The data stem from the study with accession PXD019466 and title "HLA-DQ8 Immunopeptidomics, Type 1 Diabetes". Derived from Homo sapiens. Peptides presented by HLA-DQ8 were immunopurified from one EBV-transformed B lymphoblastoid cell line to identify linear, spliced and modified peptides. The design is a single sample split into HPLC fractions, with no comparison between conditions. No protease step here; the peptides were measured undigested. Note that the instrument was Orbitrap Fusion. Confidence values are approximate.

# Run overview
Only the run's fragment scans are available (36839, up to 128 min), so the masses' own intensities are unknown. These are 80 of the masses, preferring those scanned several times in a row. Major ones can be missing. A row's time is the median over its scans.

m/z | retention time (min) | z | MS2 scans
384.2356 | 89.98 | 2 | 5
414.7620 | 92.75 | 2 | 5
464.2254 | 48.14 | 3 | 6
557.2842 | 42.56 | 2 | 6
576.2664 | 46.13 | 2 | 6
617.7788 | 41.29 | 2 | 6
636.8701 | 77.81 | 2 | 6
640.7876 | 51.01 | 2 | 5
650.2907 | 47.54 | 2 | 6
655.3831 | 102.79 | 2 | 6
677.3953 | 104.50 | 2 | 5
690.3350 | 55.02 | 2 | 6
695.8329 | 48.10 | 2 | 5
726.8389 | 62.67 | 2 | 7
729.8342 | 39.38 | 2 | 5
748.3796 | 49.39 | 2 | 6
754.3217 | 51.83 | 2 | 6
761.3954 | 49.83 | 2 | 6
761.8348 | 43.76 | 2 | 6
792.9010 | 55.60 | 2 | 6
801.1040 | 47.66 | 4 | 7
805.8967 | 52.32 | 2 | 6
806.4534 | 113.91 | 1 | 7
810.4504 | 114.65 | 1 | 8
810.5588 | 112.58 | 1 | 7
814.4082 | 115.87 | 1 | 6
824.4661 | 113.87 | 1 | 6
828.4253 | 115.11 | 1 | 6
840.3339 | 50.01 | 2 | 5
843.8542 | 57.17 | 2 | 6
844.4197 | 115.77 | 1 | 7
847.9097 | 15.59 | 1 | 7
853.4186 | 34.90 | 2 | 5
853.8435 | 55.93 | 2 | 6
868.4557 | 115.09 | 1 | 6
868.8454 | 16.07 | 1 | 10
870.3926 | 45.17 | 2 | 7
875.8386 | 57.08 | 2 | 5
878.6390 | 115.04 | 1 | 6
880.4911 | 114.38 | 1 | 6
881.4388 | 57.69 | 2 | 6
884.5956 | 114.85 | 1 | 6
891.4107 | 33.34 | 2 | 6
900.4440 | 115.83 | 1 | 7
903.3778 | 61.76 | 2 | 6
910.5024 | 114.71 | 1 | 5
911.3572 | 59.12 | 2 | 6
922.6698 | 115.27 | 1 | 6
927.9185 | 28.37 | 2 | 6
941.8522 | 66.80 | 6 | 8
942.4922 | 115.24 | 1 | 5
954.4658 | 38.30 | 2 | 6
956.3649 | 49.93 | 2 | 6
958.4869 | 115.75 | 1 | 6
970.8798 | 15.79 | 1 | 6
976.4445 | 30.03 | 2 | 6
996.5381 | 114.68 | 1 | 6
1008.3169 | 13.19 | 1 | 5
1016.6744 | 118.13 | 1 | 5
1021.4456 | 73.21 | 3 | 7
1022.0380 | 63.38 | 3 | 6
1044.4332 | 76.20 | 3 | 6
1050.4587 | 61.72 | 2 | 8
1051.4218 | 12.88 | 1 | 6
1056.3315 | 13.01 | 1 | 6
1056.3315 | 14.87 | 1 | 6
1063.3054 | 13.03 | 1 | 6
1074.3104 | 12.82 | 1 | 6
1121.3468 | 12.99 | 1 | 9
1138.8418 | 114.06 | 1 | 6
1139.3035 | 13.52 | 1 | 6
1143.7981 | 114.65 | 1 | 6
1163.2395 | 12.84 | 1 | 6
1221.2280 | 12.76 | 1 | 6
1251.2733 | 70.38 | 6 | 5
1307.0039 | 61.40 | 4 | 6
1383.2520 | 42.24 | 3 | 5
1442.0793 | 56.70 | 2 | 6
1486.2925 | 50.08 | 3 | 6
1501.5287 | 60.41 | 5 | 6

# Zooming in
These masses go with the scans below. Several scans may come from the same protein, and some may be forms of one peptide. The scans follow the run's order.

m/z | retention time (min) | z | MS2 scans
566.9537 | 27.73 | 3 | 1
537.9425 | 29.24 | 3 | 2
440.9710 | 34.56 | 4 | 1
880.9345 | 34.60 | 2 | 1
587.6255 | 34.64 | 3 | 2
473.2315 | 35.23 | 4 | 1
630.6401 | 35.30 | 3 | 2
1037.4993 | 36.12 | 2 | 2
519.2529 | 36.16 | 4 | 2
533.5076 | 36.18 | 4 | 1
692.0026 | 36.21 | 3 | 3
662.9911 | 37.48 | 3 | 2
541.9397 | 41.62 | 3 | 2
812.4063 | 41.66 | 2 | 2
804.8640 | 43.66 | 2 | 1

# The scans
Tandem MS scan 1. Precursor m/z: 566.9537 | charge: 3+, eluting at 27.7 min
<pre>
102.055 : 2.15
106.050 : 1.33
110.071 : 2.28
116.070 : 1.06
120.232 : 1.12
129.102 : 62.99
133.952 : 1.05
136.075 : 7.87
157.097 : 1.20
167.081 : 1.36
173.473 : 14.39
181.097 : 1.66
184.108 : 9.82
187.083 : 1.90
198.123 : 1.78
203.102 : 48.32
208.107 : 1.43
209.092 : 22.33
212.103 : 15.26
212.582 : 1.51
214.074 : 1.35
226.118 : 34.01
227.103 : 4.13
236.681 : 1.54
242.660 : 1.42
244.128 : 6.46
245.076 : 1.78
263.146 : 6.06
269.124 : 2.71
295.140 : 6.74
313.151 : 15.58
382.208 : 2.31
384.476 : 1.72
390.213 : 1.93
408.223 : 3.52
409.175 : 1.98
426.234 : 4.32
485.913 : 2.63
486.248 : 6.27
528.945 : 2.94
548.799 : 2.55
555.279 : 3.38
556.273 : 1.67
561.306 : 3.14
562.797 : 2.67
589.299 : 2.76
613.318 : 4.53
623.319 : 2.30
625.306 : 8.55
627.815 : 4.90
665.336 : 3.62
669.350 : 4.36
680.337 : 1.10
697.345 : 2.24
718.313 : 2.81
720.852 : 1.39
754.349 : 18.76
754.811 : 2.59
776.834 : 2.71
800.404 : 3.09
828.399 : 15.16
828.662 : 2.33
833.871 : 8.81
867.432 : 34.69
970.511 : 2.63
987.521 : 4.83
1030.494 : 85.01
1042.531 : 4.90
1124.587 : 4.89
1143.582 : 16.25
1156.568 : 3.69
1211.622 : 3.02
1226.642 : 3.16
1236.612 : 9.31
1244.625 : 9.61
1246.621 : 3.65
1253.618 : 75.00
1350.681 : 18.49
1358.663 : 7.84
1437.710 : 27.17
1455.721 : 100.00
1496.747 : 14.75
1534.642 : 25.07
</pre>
Likeliest peptide: DKPNTIYIERHEPS
Posterior probability: 0.98
Alternatives: none found
Fragment matches:
102.055 → imm(E)
106.050 → y1
110.071 → imm(H)
136.075 → imm(Y)
184.108 → int. PN-CO
203.102 → y2
212.103 → int. PN
226.118 → b2-H2O
227.103 → b2-NH3
244.128 → b2
295.140 → int. PNT-H2O
313.151 → int. PNT
426.234 → int. PNTI
485.913 → y12+++
556.273 → b5
589.299 → int. PNTIY
625.306 → y5
669.350 → b6
754.349 → y6
867.432 → y7
1030.494 → y8
1143.582 → y9
1244.625 → y10
1350.681 → b11-NH3
1358.663 → y11
1437.710 → y12-H2O
1455.721 → y12
1496.747 → b12

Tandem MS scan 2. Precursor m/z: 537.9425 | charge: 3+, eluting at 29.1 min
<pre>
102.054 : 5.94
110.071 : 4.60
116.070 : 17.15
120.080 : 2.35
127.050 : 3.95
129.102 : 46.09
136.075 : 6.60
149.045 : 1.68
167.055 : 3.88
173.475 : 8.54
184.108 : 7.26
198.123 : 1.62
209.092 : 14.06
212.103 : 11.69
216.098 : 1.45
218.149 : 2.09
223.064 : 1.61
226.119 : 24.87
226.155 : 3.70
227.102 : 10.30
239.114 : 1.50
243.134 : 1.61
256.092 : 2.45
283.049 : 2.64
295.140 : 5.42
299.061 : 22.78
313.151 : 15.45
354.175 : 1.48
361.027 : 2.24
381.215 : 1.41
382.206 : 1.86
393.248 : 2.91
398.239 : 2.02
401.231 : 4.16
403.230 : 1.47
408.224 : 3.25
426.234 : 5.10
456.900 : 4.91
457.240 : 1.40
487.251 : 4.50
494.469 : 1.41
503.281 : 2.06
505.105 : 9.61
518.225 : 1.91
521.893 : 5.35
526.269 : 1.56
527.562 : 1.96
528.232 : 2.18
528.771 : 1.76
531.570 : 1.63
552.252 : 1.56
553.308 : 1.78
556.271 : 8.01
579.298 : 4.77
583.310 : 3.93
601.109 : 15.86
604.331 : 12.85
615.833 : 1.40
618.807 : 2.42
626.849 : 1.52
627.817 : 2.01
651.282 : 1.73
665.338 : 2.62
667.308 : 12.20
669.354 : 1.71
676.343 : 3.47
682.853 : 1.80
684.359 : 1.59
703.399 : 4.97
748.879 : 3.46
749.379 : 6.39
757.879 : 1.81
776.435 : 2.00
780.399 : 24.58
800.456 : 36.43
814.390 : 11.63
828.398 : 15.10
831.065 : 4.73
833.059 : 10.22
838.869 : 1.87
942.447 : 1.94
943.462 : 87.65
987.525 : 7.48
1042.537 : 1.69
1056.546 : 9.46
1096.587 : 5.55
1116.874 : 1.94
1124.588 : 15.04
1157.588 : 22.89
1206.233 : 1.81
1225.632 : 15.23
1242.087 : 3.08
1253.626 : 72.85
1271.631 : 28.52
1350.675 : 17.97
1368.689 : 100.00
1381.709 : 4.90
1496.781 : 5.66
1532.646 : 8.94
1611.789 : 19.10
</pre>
Relative to scan 1, this peptide measures about 87.03 Da lighter. Recurring here: scan 1's b5 and b6. Moved by the same mass: that scan's y2 to 116.070 (y1 here), y6 to 667.308 (y5 here), y7 to 780.399 (y6 here), y8 to 943.462 (y7 here), y9 to 1056.546 (y8 here).
Likeliest peptide: DKPNTIYIERHEP
Posterior probability: 0.99
Alternatives: none found
Fragment matches:
102.054 → imm(E)
110.071 → imm(H)
116.070 → y1
136.075 → imm(Y)
184.108 → int. PN-CO
212.103 → int. PN
216.098 → int. NT
226.119 → b2-H2O
226.155 → int. KP
227.102 → b2-NH3
243.134 → int. IE
295.140 → int. PNT-H2O
313.151 → int. PNT
426.234 → int. PNTI
456.900 → y11+++
528.771 → y8++
552.252 → int. ERHE
556.271 → b5
579.298 → y9++
615.833 → b10++
627.817 → y10-NH3++
667.308 → y5
669.354 → b6
676.343 → y11-NH3++
684.359 → b11++
748.879 → b12++
780.399 → y6
943.462 → y7
1056.546 → y8
1157.588 → y9
1253.626 → y10-H2O
1271.631 → y10
1350.675 → b11-NH3
1368.689 → y11
1496.781 → y12

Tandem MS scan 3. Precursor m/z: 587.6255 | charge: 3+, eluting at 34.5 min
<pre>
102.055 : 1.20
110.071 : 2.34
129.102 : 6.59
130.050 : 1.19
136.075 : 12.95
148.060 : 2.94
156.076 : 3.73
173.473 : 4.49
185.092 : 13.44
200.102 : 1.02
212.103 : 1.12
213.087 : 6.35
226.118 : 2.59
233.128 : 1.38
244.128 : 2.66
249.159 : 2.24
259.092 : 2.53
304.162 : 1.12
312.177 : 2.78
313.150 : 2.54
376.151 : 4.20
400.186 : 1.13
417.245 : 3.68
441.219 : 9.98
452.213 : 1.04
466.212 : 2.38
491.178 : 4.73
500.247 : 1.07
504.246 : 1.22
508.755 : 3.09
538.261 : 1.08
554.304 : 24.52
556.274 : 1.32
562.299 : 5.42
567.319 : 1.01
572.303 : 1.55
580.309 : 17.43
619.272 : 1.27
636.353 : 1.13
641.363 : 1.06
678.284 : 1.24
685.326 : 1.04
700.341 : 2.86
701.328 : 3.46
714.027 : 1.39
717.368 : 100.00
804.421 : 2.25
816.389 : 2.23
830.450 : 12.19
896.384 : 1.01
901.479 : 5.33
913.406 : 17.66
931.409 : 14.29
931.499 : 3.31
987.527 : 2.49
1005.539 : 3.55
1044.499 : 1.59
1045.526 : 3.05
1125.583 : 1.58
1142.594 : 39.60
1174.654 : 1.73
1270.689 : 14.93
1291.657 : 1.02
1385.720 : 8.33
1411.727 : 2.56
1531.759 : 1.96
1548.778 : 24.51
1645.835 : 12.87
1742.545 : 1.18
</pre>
Likeliest peptide: DPYDKPNTIYIERH
Posterior probability: 0.99
Alternatives: none found
Fragment matches:
102.055 → imm(E)
110.071 → imm(H)
136.075 → imm(Y)
156.076 → y1
185.092 → a2
212.103 → int. PN
213.087 → b2
244.128 → int. DK
312.177 → y2
313.150 → int. PNT
376.151 → b3
441.219 → y3
466.212 → b8++
491.178 → b4
504.246 → int. PYDK
554.304 → y4
562.299 → int. YIER
619.272 → b5
700.341 → y5-NH3
717.368 → y5
830.450 → y6
913.406 → b8-H2O
931.409 → b8
931.499 → y7
1044.499 → b9
1142.594 → y9
1270.689 → y10
1385.720 → y11
1531.759 → y12-NH3
1548.778 → y12
1645.835 → y13

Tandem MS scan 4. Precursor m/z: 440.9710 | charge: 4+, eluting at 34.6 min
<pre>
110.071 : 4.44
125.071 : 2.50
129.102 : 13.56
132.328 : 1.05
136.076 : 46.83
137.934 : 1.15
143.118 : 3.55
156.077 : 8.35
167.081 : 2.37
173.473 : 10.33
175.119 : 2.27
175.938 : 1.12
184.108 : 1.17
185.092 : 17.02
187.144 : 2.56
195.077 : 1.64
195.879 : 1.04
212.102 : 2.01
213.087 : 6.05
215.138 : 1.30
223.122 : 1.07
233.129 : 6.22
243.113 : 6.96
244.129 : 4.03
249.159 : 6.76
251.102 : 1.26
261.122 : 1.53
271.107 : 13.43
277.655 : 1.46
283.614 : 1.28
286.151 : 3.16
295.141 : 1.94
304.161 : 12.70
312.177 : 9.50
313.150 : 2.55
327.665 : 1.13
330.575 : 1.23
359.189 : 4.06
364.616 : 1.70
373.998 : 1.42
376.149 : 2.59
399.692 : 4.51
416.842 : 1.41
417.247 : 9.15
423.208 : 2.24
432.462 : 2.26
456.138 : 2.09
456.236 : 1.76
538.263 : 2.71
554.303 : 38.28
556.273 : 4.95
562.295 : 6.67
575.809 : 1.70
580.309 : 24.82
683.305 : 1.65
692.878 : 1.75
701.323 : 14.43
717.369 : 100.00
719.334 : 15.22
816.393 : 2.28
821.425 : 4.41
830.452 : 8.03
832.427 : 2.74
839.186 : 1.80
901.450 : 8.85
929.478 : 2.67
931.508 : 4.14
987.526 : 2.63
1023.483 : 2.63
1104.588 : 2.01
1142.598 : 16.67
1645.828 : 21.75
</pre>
Same neutral mass as scan 3, in a different charge state and at about the same time. The peaks in common include scan 3's b3, y1, y2, y4, y5, y6, y9 and y13.
Likeliest peptide: DPYDKPNTIYIERH
Posterior probability: 0.99
Alternatives: none found
Fragment matches:
110.071 → imm(H)
136.076 → imm(Y)
156.077 → y1
184.108 → int. PN-CO
185.092 → a2
187.144 → int. TI-CO
195.077 → b2-H2O
212.102 → int. PN
213.087 → b2
215.138 → int. TI
233.129 → int. PY-CO
244.129 → int. DK
261.122 → int. PY
277.655 → y4++
286.151 → int. ER
295.141 → int. PNT-H2O
312.177 → y2
313.150 → int. PNT
359.189 → y5++
376.149 → b3
423.208 → y3-H2O
554.303 → y4
562.295 → int. YIER
717.369 → y5
830.452 → y6
1142.598 → y9
1645.828 → y13

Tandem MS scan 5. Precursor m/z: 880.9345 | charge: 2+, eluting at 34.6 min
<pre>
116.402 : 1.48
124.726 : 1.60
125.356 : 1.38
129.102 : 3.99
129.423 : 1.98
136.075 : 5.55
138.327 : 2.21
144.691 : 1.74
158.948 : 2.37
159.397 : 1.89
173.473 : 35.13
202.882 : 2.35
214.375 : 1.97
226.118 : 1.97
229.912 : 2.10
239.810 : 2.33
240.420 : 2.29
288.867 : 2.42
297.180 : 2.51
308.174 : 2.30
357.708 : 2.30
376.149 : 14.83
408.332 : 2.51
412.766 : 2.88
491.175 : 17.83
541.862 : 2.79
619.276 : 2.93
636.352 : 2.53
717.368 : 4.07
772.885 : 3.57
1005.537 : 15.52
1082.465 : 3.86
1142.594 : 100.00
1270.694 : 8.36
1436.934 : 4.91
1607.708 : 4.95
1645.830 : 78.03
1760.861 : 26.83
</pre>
The same neutral mass as scan 3, at another charge and at about the same time. Recurring here: that scan's b3, b4, b5, y5, y9, y10 and y13.
Likeliest peptide: DPYDKPNTIYIERH
Posterior probability: 0.90
Alternatives: none found
Fragment matches:
136.075 → imm(Y)
376.149 → b3
491.175 → b4
619.276 → b5
717.368 → y5
1142.594 → y9
1270.694 → y10
1645.830 → y13
1760.861 → parent

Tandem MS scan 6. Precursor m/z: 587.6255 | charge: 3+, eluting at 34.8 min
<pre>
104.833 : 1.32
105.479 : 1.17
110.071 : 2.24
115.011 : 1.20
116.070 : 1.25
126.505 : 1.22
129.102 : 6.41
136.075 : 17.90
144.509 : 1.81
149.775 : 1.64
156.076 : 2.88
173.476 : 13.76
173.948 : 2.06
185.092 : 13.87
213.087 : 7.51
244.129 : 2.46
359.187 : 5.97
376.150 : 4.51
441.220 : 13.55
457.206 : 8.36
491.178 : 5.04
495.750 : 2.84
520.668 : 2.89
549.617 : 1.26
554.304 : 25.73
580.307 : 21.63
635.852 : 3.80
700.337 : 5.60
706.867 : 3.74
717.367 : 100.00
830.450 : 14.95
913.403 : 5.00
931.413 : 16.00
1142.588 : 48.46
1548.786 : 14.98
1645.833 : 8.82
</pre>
The same precursor as scan 3 and at about the same time. Recurring here: scan 3's y1, y3, y4, y5, y6, y9, y12 and y13.
Likeliest peptide: DPYDKPNTIYIERH
Posterior probability: 0.99
Alternatives: none found
Fragment matches:
110.071 → imm(H)
136.075 → imm(Y)
156.076 → y1
185.092 → a2
213.087 → b2
244.129 → int. DK
359.187 → y5++
376.150 → b3
441.220 → y3
457.206 → b8-H2O++
491.178 → b4
554.304 → y4
635.852 → y10++
700.337 → y5-NH3
717.367 → y5
830.450 → y6
913.403 → b8-H2O
931.413 → b8
1142.588 → y9
1548.786 → y12
1645.833 → y13

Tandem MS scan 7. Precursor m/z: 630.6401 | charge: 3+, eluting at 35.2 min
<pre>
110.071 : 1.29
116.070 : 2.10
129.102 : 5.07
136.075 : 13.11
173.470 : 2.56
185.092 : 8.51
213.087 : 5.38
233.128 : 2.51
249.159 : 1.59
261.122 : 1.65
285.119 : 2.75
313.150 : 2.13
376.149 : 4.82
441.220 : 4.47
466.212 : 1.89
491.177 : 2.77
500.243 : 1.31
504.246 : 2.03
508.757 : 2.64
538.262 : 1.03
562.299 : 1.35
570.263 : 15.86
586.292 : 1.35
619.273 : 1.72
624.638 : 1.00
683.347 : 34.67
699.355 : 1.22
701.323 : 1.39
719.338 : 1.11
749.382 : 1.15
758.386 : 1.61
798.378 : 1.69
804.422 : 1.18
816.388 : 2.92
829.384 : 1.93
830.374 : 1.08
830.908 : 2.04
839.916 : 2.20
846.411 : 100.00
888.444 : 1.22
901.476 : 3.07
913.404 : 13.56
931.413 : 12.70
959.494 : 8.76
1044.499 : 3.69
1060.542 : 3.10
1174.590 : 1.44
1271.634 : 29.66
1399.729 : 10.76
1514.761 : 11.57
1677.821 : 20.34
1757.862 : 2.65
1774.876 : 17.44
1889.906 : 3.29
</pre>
Against scan 4, the neutral mass is about 129.04 Da heavier. Recurring here: scan 4's b2 and b3. Shifted by that mass: scan 4's y1 to 285.119 (y2 here), y2 to 441.220 (y3 here), y4 to 683.347 (y5 here), y5 to 846.411 (y6 here), y6 to 959.494 (y7 here).
Likeliest peptide: DPYDKPNTIYIERHE
Posterior probability: 0.99
Alternatives: none found
Fragment matches:
110.071 → imm(H)
136.075 → imm(Y)
185.092 → a2
213.087 → b2
233.128 → int. PY-CO
261.122 → int. PY
285.119 → y2
313.150 → int. PNT
376.149 → b3
441.220 → y3
466.212 → b8++
491.177 → b4
504.246 → int. PYDK
562.299 → int. YIER
570.263 → y4
619.273 → b5
624.638 → parent-H2O+++
683.347 → y5
829.384 → y6-NH3
830.374 → b7
830.908 → y13-NH3++
846.411 → y6
913.404 → b8-H2O
931.413 → b8
959.494 → y7
1044.499 → b9
1060.542 → y8
1174.590 → y9
1271.634 → y10
1399.729 → y11
1514.761 → y12
1677.821 → y13
1757.862 → y14-NH3
1774.876 → y14
1889.906 → parent

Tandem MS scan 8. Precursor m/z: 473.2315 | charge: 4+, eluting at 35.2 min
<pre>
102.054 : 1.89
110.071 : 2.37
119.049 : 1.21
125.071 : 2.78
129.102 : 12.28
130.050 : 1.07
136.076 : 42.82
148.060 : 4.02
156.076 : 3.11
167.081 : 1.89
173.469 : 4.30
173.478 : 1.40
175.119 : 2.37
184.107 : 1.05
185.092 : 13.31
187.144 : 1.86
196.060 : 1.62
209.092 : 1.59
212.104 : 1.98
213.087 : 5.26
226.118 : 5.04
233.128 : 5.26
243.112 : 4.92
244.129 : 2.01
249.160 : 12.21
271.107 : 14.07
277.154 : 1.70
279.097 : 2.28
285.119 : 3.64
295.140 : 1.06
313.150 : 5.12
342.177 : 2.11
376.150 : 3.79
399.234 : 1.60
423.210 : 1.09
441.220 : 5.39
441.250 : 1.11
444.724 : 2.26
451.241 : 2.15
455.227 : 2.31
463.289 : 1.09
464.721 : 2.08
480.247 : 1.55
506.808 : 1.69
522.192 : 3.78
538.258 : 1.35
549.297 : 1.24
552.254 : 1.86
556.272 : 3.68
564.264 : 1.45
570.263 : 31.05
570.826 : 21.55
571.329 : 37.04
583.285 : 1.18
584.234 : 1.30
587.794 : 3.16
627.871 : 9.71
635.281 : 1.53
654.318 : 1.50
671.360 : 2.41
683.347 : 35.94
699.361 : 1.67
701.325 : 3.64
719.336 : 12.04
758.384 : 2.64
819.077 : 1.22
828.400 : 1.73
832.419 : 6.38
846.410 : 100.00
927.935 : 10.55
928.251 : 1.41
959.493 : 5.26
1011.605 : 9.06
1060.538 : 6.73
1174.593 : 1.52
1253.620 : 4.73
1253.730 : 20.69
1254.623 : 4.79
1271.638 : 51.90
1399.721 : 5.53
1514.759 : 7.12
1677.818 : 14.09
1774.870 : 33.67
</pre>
Same neutral mass as scan 7, in a different charge state and at about the same time. Shared peaks include that scan's y7, y8, y9, y10, y11, y12, y13 and y14.
Likeliest peptide: DPYDKPNTIYIERHE
Posterior probability: 0.99
Alternatives: none found
Fragment matches:
102.054 → imm(E)
110.071 → imm(H)
130.050 → y1-H2O
136.076 → imm(Y)
148.060 → y1
184.107 → int. PN-CO
185.092 → a2
212.104 → int. PN
213.087 → b2
244.129 → int. DK
249.160 → int. IY-CO
277.154 → int. IY
279.097 → int. YD
285.119 → y2
295.140 → int. PNT-H2O
313.150 → int. PNT
342.177 → y5++
376.150 → b3
399.234 → int. IER
423.210 → y3-H2O
441.220 → y3
455.227 → int. DKPN
480.247 → y7++
552.254 → y4-H2O
570.263 → y4
587.794 → y9++
683.347 → y5
828.400 → y6-H2O
846.410 → y6
959.493 → y7
1060.538 → y8
1174.593 → y9
1253.620 → y10-H2O
1254.623 → y10-H2O isotope
1271.638 → y10
1399.721 → y11
1514.759 → y12
1677.818 → y13
1774.870 → y14

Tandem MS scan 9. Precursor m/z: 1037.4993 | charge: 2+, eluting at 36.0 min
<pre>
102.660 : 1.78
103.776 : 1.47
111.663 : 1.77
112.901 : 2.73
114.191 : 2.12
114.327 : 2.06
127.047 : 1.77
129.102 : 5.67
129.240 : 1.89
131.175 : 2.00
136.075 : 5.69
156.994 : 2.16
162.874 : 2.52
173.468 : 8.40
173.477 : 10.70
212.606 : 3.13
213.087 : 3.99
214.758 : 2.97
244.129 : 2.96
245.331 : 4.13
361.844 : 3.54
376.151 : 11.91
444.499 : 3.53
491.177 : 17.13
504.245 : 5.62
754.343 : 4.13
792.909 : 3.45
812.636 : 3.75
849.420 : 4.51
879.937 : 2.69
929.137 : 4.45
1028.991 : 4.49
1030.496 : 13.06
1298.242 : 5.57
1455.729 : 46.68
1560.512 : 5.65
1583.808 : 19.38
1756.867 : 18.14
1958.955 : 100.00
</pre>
Against scan 7, this peptide measures about 184.09 Da heavier. Recurring here: scan 7's b2, b3 and b4. Shifted by that mass: that scan's y4 to 754.343 (y6 here), y6 to 1030.496 (y8 here), y10 to 1455.729 (y12 here), y11 to 1583.808 (y13 here), y14 to 1958.955 (y16 here).
Likeliest peptide: DPYDKPNTIYIERHEPS
Posterior probability: 0.90
Alternatives: none found
Fragment matches:
136.075 → imm(Y)
213.087 → b2
244.129 → int. DK
376.151 → b3
491.177 → b4
504.245 → int. PYDK
754.343 → y6
849.420 → y7-H2O
1028.991 → parent-NH3++
1030.496 → y8
1455.729 → y12
1583.808 → y13
1958.955 → y16

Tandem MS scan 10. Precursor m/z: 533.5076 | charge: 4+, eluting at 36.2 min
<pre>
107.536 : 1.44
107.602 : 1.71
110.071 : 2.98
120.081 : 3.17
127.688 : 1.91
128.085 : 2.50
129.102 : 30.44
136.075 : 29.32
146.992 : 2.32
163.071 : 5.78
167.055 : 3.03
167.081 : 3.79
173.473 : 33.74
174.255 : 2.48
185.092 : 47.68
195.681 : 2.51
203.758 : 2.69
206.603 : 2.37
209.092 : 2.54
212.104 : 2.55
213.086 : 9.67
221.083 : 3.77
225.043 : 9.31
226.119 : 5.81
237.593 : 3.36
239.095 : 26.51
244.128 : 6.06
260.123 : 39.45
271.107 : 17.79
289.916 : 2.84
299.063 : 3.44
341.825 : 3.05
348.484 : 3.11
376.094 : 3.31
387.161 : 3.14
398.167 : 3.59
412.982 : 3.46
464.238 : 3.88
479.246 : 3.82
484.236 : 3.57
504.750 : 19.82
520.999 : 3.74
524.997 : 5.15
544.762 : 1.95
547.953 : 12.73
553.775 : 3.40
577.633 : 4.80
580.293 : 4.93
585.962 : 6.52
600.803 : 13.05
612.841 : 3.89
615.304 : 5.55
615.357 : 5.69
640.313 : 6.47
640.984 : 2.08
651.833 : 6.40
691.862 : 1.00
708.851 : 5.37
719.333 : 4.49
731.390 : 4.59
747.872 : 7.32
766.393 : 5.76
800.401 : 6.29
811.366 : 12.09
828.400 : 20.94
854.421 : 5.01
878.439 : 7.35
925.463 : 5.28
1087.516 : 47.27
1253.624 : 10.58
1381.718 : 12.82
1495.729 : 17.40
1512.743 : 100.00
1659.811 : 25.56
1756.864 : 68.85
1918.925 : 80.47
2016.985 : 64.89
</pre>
Compared with scan 9, this peptide measures about 57.02 Da heavier. Shared peaks include that scan's b2. Moved by the same mass: that scan's y6 to 811.366 (y7 here), y8 to 1087.516 (y9 here), y12 to 1512.743 (y13 here).
Likeliest peptide: DPYDKPNTIYIERHEPSG
Posterior probability: 0.90
Alternatives: none found
Fragment matches:
110.071 → imm(H)
136.075 → imm(Y)
163.071 → y2
185.092 → a2
212.104 → int. PN
213.086 → b2
244.128 → int. DK
260.123 → y3
504.750 → y17++++
585.962 → y15+++
600.803 → y10++
640.313 → y16+++
747.872 → y13-H2O++
811.366 → y7
878.439 → y15++
1087.516 → y9
1512.743 → y13
1918.925 → y16

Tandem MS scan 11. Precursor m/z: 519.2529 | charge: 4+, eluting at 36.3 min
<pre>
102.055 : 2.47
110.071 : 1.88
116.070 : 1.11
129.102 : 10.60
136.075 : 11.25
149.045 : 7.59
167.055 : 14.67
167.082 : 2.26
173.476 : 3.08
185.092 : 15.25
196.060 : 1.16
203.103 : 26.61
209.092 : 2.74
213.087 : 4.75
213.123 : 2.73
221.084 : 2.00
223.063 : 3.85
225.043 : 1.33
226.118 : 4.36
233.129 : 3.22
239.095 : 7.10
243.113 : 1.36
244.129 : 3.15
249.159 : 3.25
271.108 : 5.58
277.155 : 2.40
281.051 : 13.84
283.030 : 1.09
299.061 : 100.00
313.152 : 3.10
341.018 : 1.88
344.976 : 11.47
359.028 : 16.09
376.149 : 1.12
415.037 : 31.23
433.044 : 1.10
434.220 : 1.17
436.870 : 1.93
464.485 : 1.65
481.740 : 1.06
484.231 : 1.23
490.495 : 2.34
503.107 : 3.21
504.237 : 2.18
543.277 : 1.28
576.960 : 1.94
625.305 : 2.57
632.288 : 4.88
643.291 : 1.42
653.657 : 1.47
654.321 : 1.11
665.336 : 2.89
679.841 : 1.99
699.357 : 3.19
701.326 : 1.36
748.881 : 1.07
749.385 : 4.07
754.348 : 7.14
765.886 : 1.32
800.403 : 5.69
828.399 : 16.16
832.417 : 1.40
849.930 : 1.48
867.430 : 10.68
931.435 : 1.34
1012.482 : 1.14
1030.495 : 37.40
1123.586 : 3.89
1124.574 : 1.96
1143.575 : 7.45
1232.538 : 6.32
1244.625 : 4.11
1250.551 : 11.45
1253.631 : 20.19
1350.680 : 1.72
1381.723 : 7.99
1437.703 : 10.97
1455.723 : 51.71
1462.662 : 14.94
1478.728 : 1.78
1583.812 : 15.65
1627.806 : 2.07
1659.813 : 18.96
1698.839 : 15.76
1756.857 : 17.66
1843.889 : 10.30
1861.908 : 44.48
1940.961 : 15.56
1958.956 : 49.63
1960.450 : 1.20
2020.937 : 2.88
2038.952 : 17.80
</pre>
The same neutral mass as scan 9, at another charge and at about the same time. Shared peaks include that scan's b2, b3, y6, y8, y12, y13 and y16.
Likeliest peptide: DPYDKPNTIYIERHEPS
Posterior probability: 0.99
Alternatives: none found
Fragment matches:
102.055 → imm(E)
110.071 → imm(H)
136.075 → imm(Y)
185.092 → a2
203.103 → y2
213.087 → b2
244.129 → int. DK
249.159 → int. IY-CO
277.155 → int. IY
313.152 → y5++
376.149 → b3
434.220 → y7++
490.495 → y16++++
625.305 → y5
653.657 → y16+++
679.841 → y11++
754.348 → y6
849.930 → y14++
867.430 → y7
1012.482 → y8-H2O
1030.495 → y8
1143.575 → y9
1244.625 → y10
1437.703 → y12-H2O
1455.723 → y12
1583.812 → y13
1698.839 → y14
1843.889 → y15-H2O
1861.908 → y15
1940.961 → y16-H2O
1958.956 → y16

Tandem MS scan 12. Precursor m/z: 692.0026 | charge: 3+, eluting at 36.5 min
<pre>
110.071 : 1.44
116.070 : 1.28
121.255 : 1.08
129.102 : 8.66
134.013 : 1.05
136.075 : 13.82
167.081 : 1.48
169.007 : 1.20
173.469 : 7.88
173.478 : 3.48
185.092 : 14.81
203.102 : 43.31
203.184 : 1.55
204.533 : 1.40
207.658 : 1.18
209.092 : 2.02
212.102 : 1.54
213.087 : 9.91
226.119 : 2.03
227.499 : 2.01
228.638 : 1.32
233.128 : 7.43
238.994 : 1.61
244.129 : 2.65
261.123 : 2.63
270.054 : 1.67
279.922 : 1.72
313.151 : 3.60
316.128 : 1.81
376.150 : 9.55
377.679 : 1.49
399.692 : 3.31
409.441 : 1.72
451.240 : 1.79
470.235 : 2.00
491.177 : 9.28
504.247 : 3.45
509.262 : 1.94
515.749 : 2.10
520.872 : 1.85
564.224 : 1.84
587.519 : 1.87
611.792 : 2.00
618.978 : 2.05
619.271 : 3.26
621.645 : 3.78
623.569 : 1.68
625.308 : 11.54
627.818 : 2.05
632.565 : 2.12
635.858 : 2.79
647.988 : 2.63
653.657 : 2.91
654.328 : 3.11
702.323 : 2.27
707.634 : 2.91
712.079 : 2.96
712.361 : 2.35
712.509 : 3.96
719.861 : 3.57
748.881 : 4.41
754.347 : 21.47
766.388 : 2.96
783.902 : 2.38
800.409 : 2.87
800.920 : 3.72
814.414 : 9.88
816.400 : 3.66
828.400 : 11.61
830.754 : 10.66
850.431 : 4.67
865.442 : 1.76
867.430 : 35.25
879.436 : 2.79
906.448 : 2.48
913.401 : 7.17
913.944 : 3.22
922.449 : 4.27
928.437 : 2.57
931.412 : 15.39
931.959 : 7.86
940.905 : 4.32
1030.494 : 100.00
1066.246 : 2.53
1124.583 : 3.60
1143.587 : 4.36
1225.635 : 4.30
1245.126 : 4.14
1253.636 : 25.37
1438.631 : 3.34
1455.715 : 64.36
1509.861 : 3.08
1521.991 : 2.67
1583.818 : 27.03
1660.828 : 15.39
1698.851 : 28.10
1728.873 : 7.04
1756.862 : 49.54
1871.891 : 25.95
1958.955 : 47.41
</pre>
Same neutral mass as scan 9, in a different charge state. Shared peaks include that scan's b2, b3, b4, y6, y8, y12, y13 and y16.
Likeliest peptide: DPYDKPNTIYIERHEPS
Posterior probability: 0.99
Alternatives: none found
Fragment matches:
110.071 → imm(H)
136.075 → imm(Y)
185.092 → a2
203.102 → y2
212.102 → int. PN
213.087 → b2
233.128 → int. PY-CO
244.129 → int. DK
261.123 → int. PY
313.151 → int. PNT
376.150 → b3
377.679 → y6++
491.177 → b4
504.247 → int. PYDK
515.749 → y8++
619.271 → b5
625.308 → y5
653.657 → y16+++
754.347 → y6
783.902 → y13-NH3++
867.430 → y7
913.401 → b8-H2O
922.449 → y15-H2O++
931.412 → b8
1030.494 → y8
1143.587 → y9
1455.715 → y12
1583.818 → y13
1698.851 → y14
1871.891 → b15
1958.955 → y16

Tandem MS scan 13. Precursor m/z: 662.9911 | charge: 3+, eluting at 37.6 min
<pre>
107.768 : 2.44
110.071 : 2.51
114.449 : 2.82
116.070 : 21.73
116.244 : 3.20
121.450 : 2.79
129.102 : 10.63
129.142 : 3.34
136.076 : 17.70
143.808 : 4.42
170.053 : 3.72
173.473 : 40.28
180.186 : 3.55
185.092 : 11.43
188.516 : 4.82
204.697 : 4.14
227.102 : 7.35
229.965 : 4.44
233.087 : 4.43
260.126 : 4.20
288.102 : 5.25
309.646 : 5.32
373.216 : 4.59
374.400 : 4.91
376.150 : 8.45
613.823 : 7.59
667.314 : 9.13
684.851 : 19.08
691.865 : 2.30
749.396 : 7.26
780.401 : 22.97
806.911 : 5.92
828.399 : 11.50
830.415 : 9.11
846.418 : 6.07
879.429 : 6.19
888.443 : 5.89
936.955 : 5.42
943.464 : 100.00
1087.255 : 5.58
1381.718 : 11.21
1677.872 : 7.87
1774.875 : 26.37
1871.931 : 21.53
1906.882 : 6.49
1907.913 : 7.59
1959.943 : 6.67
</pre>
Compared with scan 11, the neutral mass is about 87.03 Da lighter. Recurring here: scan 11's b3. Moved by the same mass: scan 11's y2 to 116.070 (y1 here), y6 to 667.314 (y5 here), y7 to 780.401 (y6 here), y8 to 943.464 (y7 here), y15 to 1774.875 (y14 here).
Likeliest peptide: DPYDKPNTIYIERHEP
Posterior probability: 0.99
Alternatives: none found
Fragment matches:
110.071 → imm(H)
116.070 → y1
136.076 → imm(Y)
185.092 → a2
227.102 → y2-H2O
376.150 → b3
667.314 → y5
684.851 → y11++
780.401 → y6
879.429 → y14-NH3++
943.464 → y7
1774.875 → y14
1871.931 → y15

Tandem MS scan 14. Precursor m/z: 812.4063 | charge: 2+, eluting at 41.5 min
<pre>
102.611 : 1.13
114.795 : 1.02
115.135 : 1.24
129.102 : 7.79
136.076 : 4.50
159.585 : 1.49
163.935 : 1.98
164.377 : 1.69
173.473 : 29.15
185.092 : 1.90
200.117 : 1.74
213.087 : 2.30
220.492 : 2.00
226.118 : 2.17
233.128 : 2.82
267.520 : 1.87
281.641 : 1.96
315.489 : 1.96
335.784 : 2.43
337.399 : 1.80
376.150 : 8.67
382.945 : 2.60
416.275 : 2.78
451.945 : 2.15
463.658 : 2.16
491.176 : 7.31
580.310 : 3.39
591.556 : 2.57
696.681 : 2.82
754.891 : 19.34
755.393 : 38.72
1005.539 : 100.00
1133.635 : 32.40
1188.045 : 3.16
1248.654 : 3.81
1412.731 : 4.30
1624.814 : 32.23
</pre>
Relative to scan 5, this peptide measures about 137.06 Da lighter. Recurring here: scan 5's b3 and b4. Moved by the same mass: scan 5's y5 to 580.310 (y4 here), y9 to 1005.539 (y8 here), y10 to 1133.635 (y9 here).
Likeliest peptide: DPYDKPNTIYIER
Posterior probability: 0.99
Alternatives: none found
Fragment matches:
136.076 → imm(Y)
185.092 → a2
213.087 → b2
376.150 → b3
491.176 → b4
580.310 → y4
754.891 → y12++
1005.539 → y8
1133.635 → y9
1248.654 → y10

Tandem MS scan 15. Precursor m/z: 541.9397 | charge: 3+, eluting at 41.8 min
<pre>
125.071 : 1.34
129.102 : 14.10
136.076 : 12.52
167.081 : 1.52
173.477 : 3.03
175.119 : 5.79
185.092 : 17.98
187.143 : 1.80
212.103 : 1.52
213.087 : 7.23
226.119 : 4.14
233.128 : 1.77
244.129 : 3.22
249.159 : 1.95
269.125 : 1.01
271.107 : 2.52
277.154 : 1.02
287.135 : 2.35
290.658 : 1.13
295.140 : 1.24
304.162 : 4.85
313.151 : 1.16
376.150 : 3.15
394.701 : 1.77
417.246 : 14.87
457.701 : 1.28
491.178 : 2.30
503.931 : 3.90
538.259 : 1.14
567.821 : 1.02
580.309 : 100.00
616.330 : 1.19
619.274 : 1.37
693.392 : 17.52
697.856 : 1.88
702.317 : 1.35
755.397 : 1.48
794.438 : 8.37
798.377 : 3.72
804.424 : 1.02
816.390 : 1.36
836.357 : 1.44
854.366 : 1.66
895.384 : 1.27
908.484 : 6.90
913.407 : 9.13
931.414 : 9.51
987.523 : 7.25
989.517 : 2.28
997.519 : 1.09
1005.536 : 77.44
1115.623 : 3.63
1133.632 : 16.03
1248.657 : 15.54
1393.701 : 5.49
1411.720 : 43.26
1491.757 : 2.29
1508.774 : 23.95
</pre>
Same neutral mass as scan 14, at another charge and at about the same time. Shared peaks include that scan's b2, b3, b4, y4, y8, y9 and y10.
Likeliest peptide: DPYDKPNTIYIER
Posterior probability: 0.99
Alternatives: none found
Fragment matches:
136.076 → imm(Y)
175.119 → y1
185.092 → a2
212.103 → int. PN
213.087 → b2
244.129 → int. DK
249.159 → int. IY-CO
277.154 → int. IY
287.135 → y2-NH3
290.658 → y4++
295.140 → int. PNT-H2O
304.162 → y2
313.151 → int. PNT
376.150 → b3
417.246 → y3
457.701 → b8-NH3++
491.178 → b4
580.309 → y4
619.274 → b5
693.392 → y5
697.856 → y11-NH3++
794.438 → y6
908.484 → y7
913.407 → b8-H2O
931.414 → b8
987.523 → y8-H2O
1005.536 → y8
1115.623 → y9-H2O
1133.632 → y9
1248.657 → y10
1393.701 → y11-H2O
1411.720 → y11
1491.757 → y12-NH3
1508.774 → y12

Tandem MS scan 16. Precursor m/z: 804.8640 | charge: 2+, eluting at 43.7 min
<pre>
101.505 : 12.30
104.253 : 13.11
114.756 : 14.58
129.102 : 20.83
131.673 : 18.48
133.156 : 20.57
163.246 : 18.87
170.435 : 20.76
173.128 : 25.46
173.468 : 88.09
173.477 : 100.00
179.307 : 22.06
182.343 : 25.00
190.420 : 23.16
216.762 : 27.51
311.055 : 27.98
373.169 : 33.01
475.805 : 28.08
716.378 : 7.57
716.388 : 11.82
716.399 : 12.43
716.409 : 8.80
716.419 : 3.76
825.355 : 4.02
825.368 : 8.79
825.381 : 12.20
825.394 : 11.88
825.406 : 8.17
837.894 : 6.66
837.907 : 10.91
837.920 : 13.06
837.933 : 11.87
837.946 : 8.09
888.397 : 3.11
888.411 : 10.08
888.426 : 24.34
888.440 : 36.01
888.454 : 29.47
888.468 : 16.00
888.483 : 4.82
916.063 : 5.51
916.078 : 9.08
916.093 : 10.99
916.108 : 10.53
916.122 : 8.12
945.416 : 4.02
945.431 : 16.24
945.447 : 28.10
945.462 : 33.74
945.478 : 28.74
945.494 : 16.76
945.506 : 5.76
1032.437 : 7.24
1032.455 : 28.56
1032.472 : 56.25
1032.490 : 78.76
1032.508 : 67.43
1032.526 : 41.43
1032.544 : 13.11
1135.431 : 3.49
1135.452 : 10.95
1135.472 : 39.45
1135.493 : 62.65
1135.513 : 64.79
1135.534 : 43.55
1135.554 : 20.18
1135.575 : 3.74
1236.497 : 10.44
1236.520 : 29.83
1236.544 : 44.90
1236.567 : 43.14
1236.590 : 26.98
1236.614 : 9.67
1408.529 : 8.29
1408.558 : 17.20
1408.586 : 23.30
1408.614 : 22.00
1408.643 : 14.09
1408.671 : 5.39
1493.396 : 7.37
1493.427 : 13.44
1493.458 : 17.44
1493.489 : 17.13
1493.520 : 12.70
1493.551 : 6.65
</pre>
Likeliest peptide: ISGDTCSGGDVEARLE
Posterior probability: 0.90
Alternatives: none found
Fragment matches:
173.128 → a2
373.169 → b4
716.399 → y6
888.440 → y8
945.462 → y9
1032.490 → y10
1135.513 → y11
1236.544 → y12
1408.614 → y14

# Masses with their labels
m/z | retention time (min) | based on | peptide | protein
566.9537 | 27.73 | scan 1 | DKPNTIYIERHEPS | SORL1
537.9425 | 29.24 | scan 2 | DKPNTIYIERHEP | SORL1
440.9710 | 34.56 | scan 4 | DPYDKPNTIYIERH | SORL1
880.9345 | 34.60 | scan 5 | DPYDKPNTIYIERH | SORL1
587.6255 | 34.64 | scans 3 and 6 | DPYDKPNTIYIERH | SORL1
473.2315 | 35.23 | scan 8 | DPYDKPNTIYIERHE | SORL1
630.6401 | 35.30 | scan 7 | DPYDKPNTIYIERHE | SORL1
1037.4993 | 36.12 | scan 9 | DPYDKPNTIYIERHEPS | SORL1
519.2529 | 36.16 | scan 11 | DPYDKPNTIYIERHEPS | SORL1
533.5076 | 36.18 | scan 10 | DPYDKPNTIYIERHEPSG | SORL1
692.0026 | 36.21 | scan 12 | DPYDKPNTIYIERHEPS | SORL1
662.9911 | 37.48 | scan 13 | DPYDKPNTIYIERHEP | SORL1
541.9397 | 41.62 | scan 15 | DPYDKPNTIYIER | SORL1
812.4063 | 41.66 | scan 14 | DPYDKPNTIYIER | SORL1
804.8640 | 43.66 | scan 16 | ISGDTCSGGDVEARLE | SORL1

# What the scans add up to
- Scans 1, 2, 3, 4, 5, 6, 7, 8, 9, 10, 11, 12, 13, 14, 15 and 16: 9 peptides of Sortilin-related receptor (SORL1, Q92673). These scans cover residues 256-273 and 731-746 of its 2214 residues.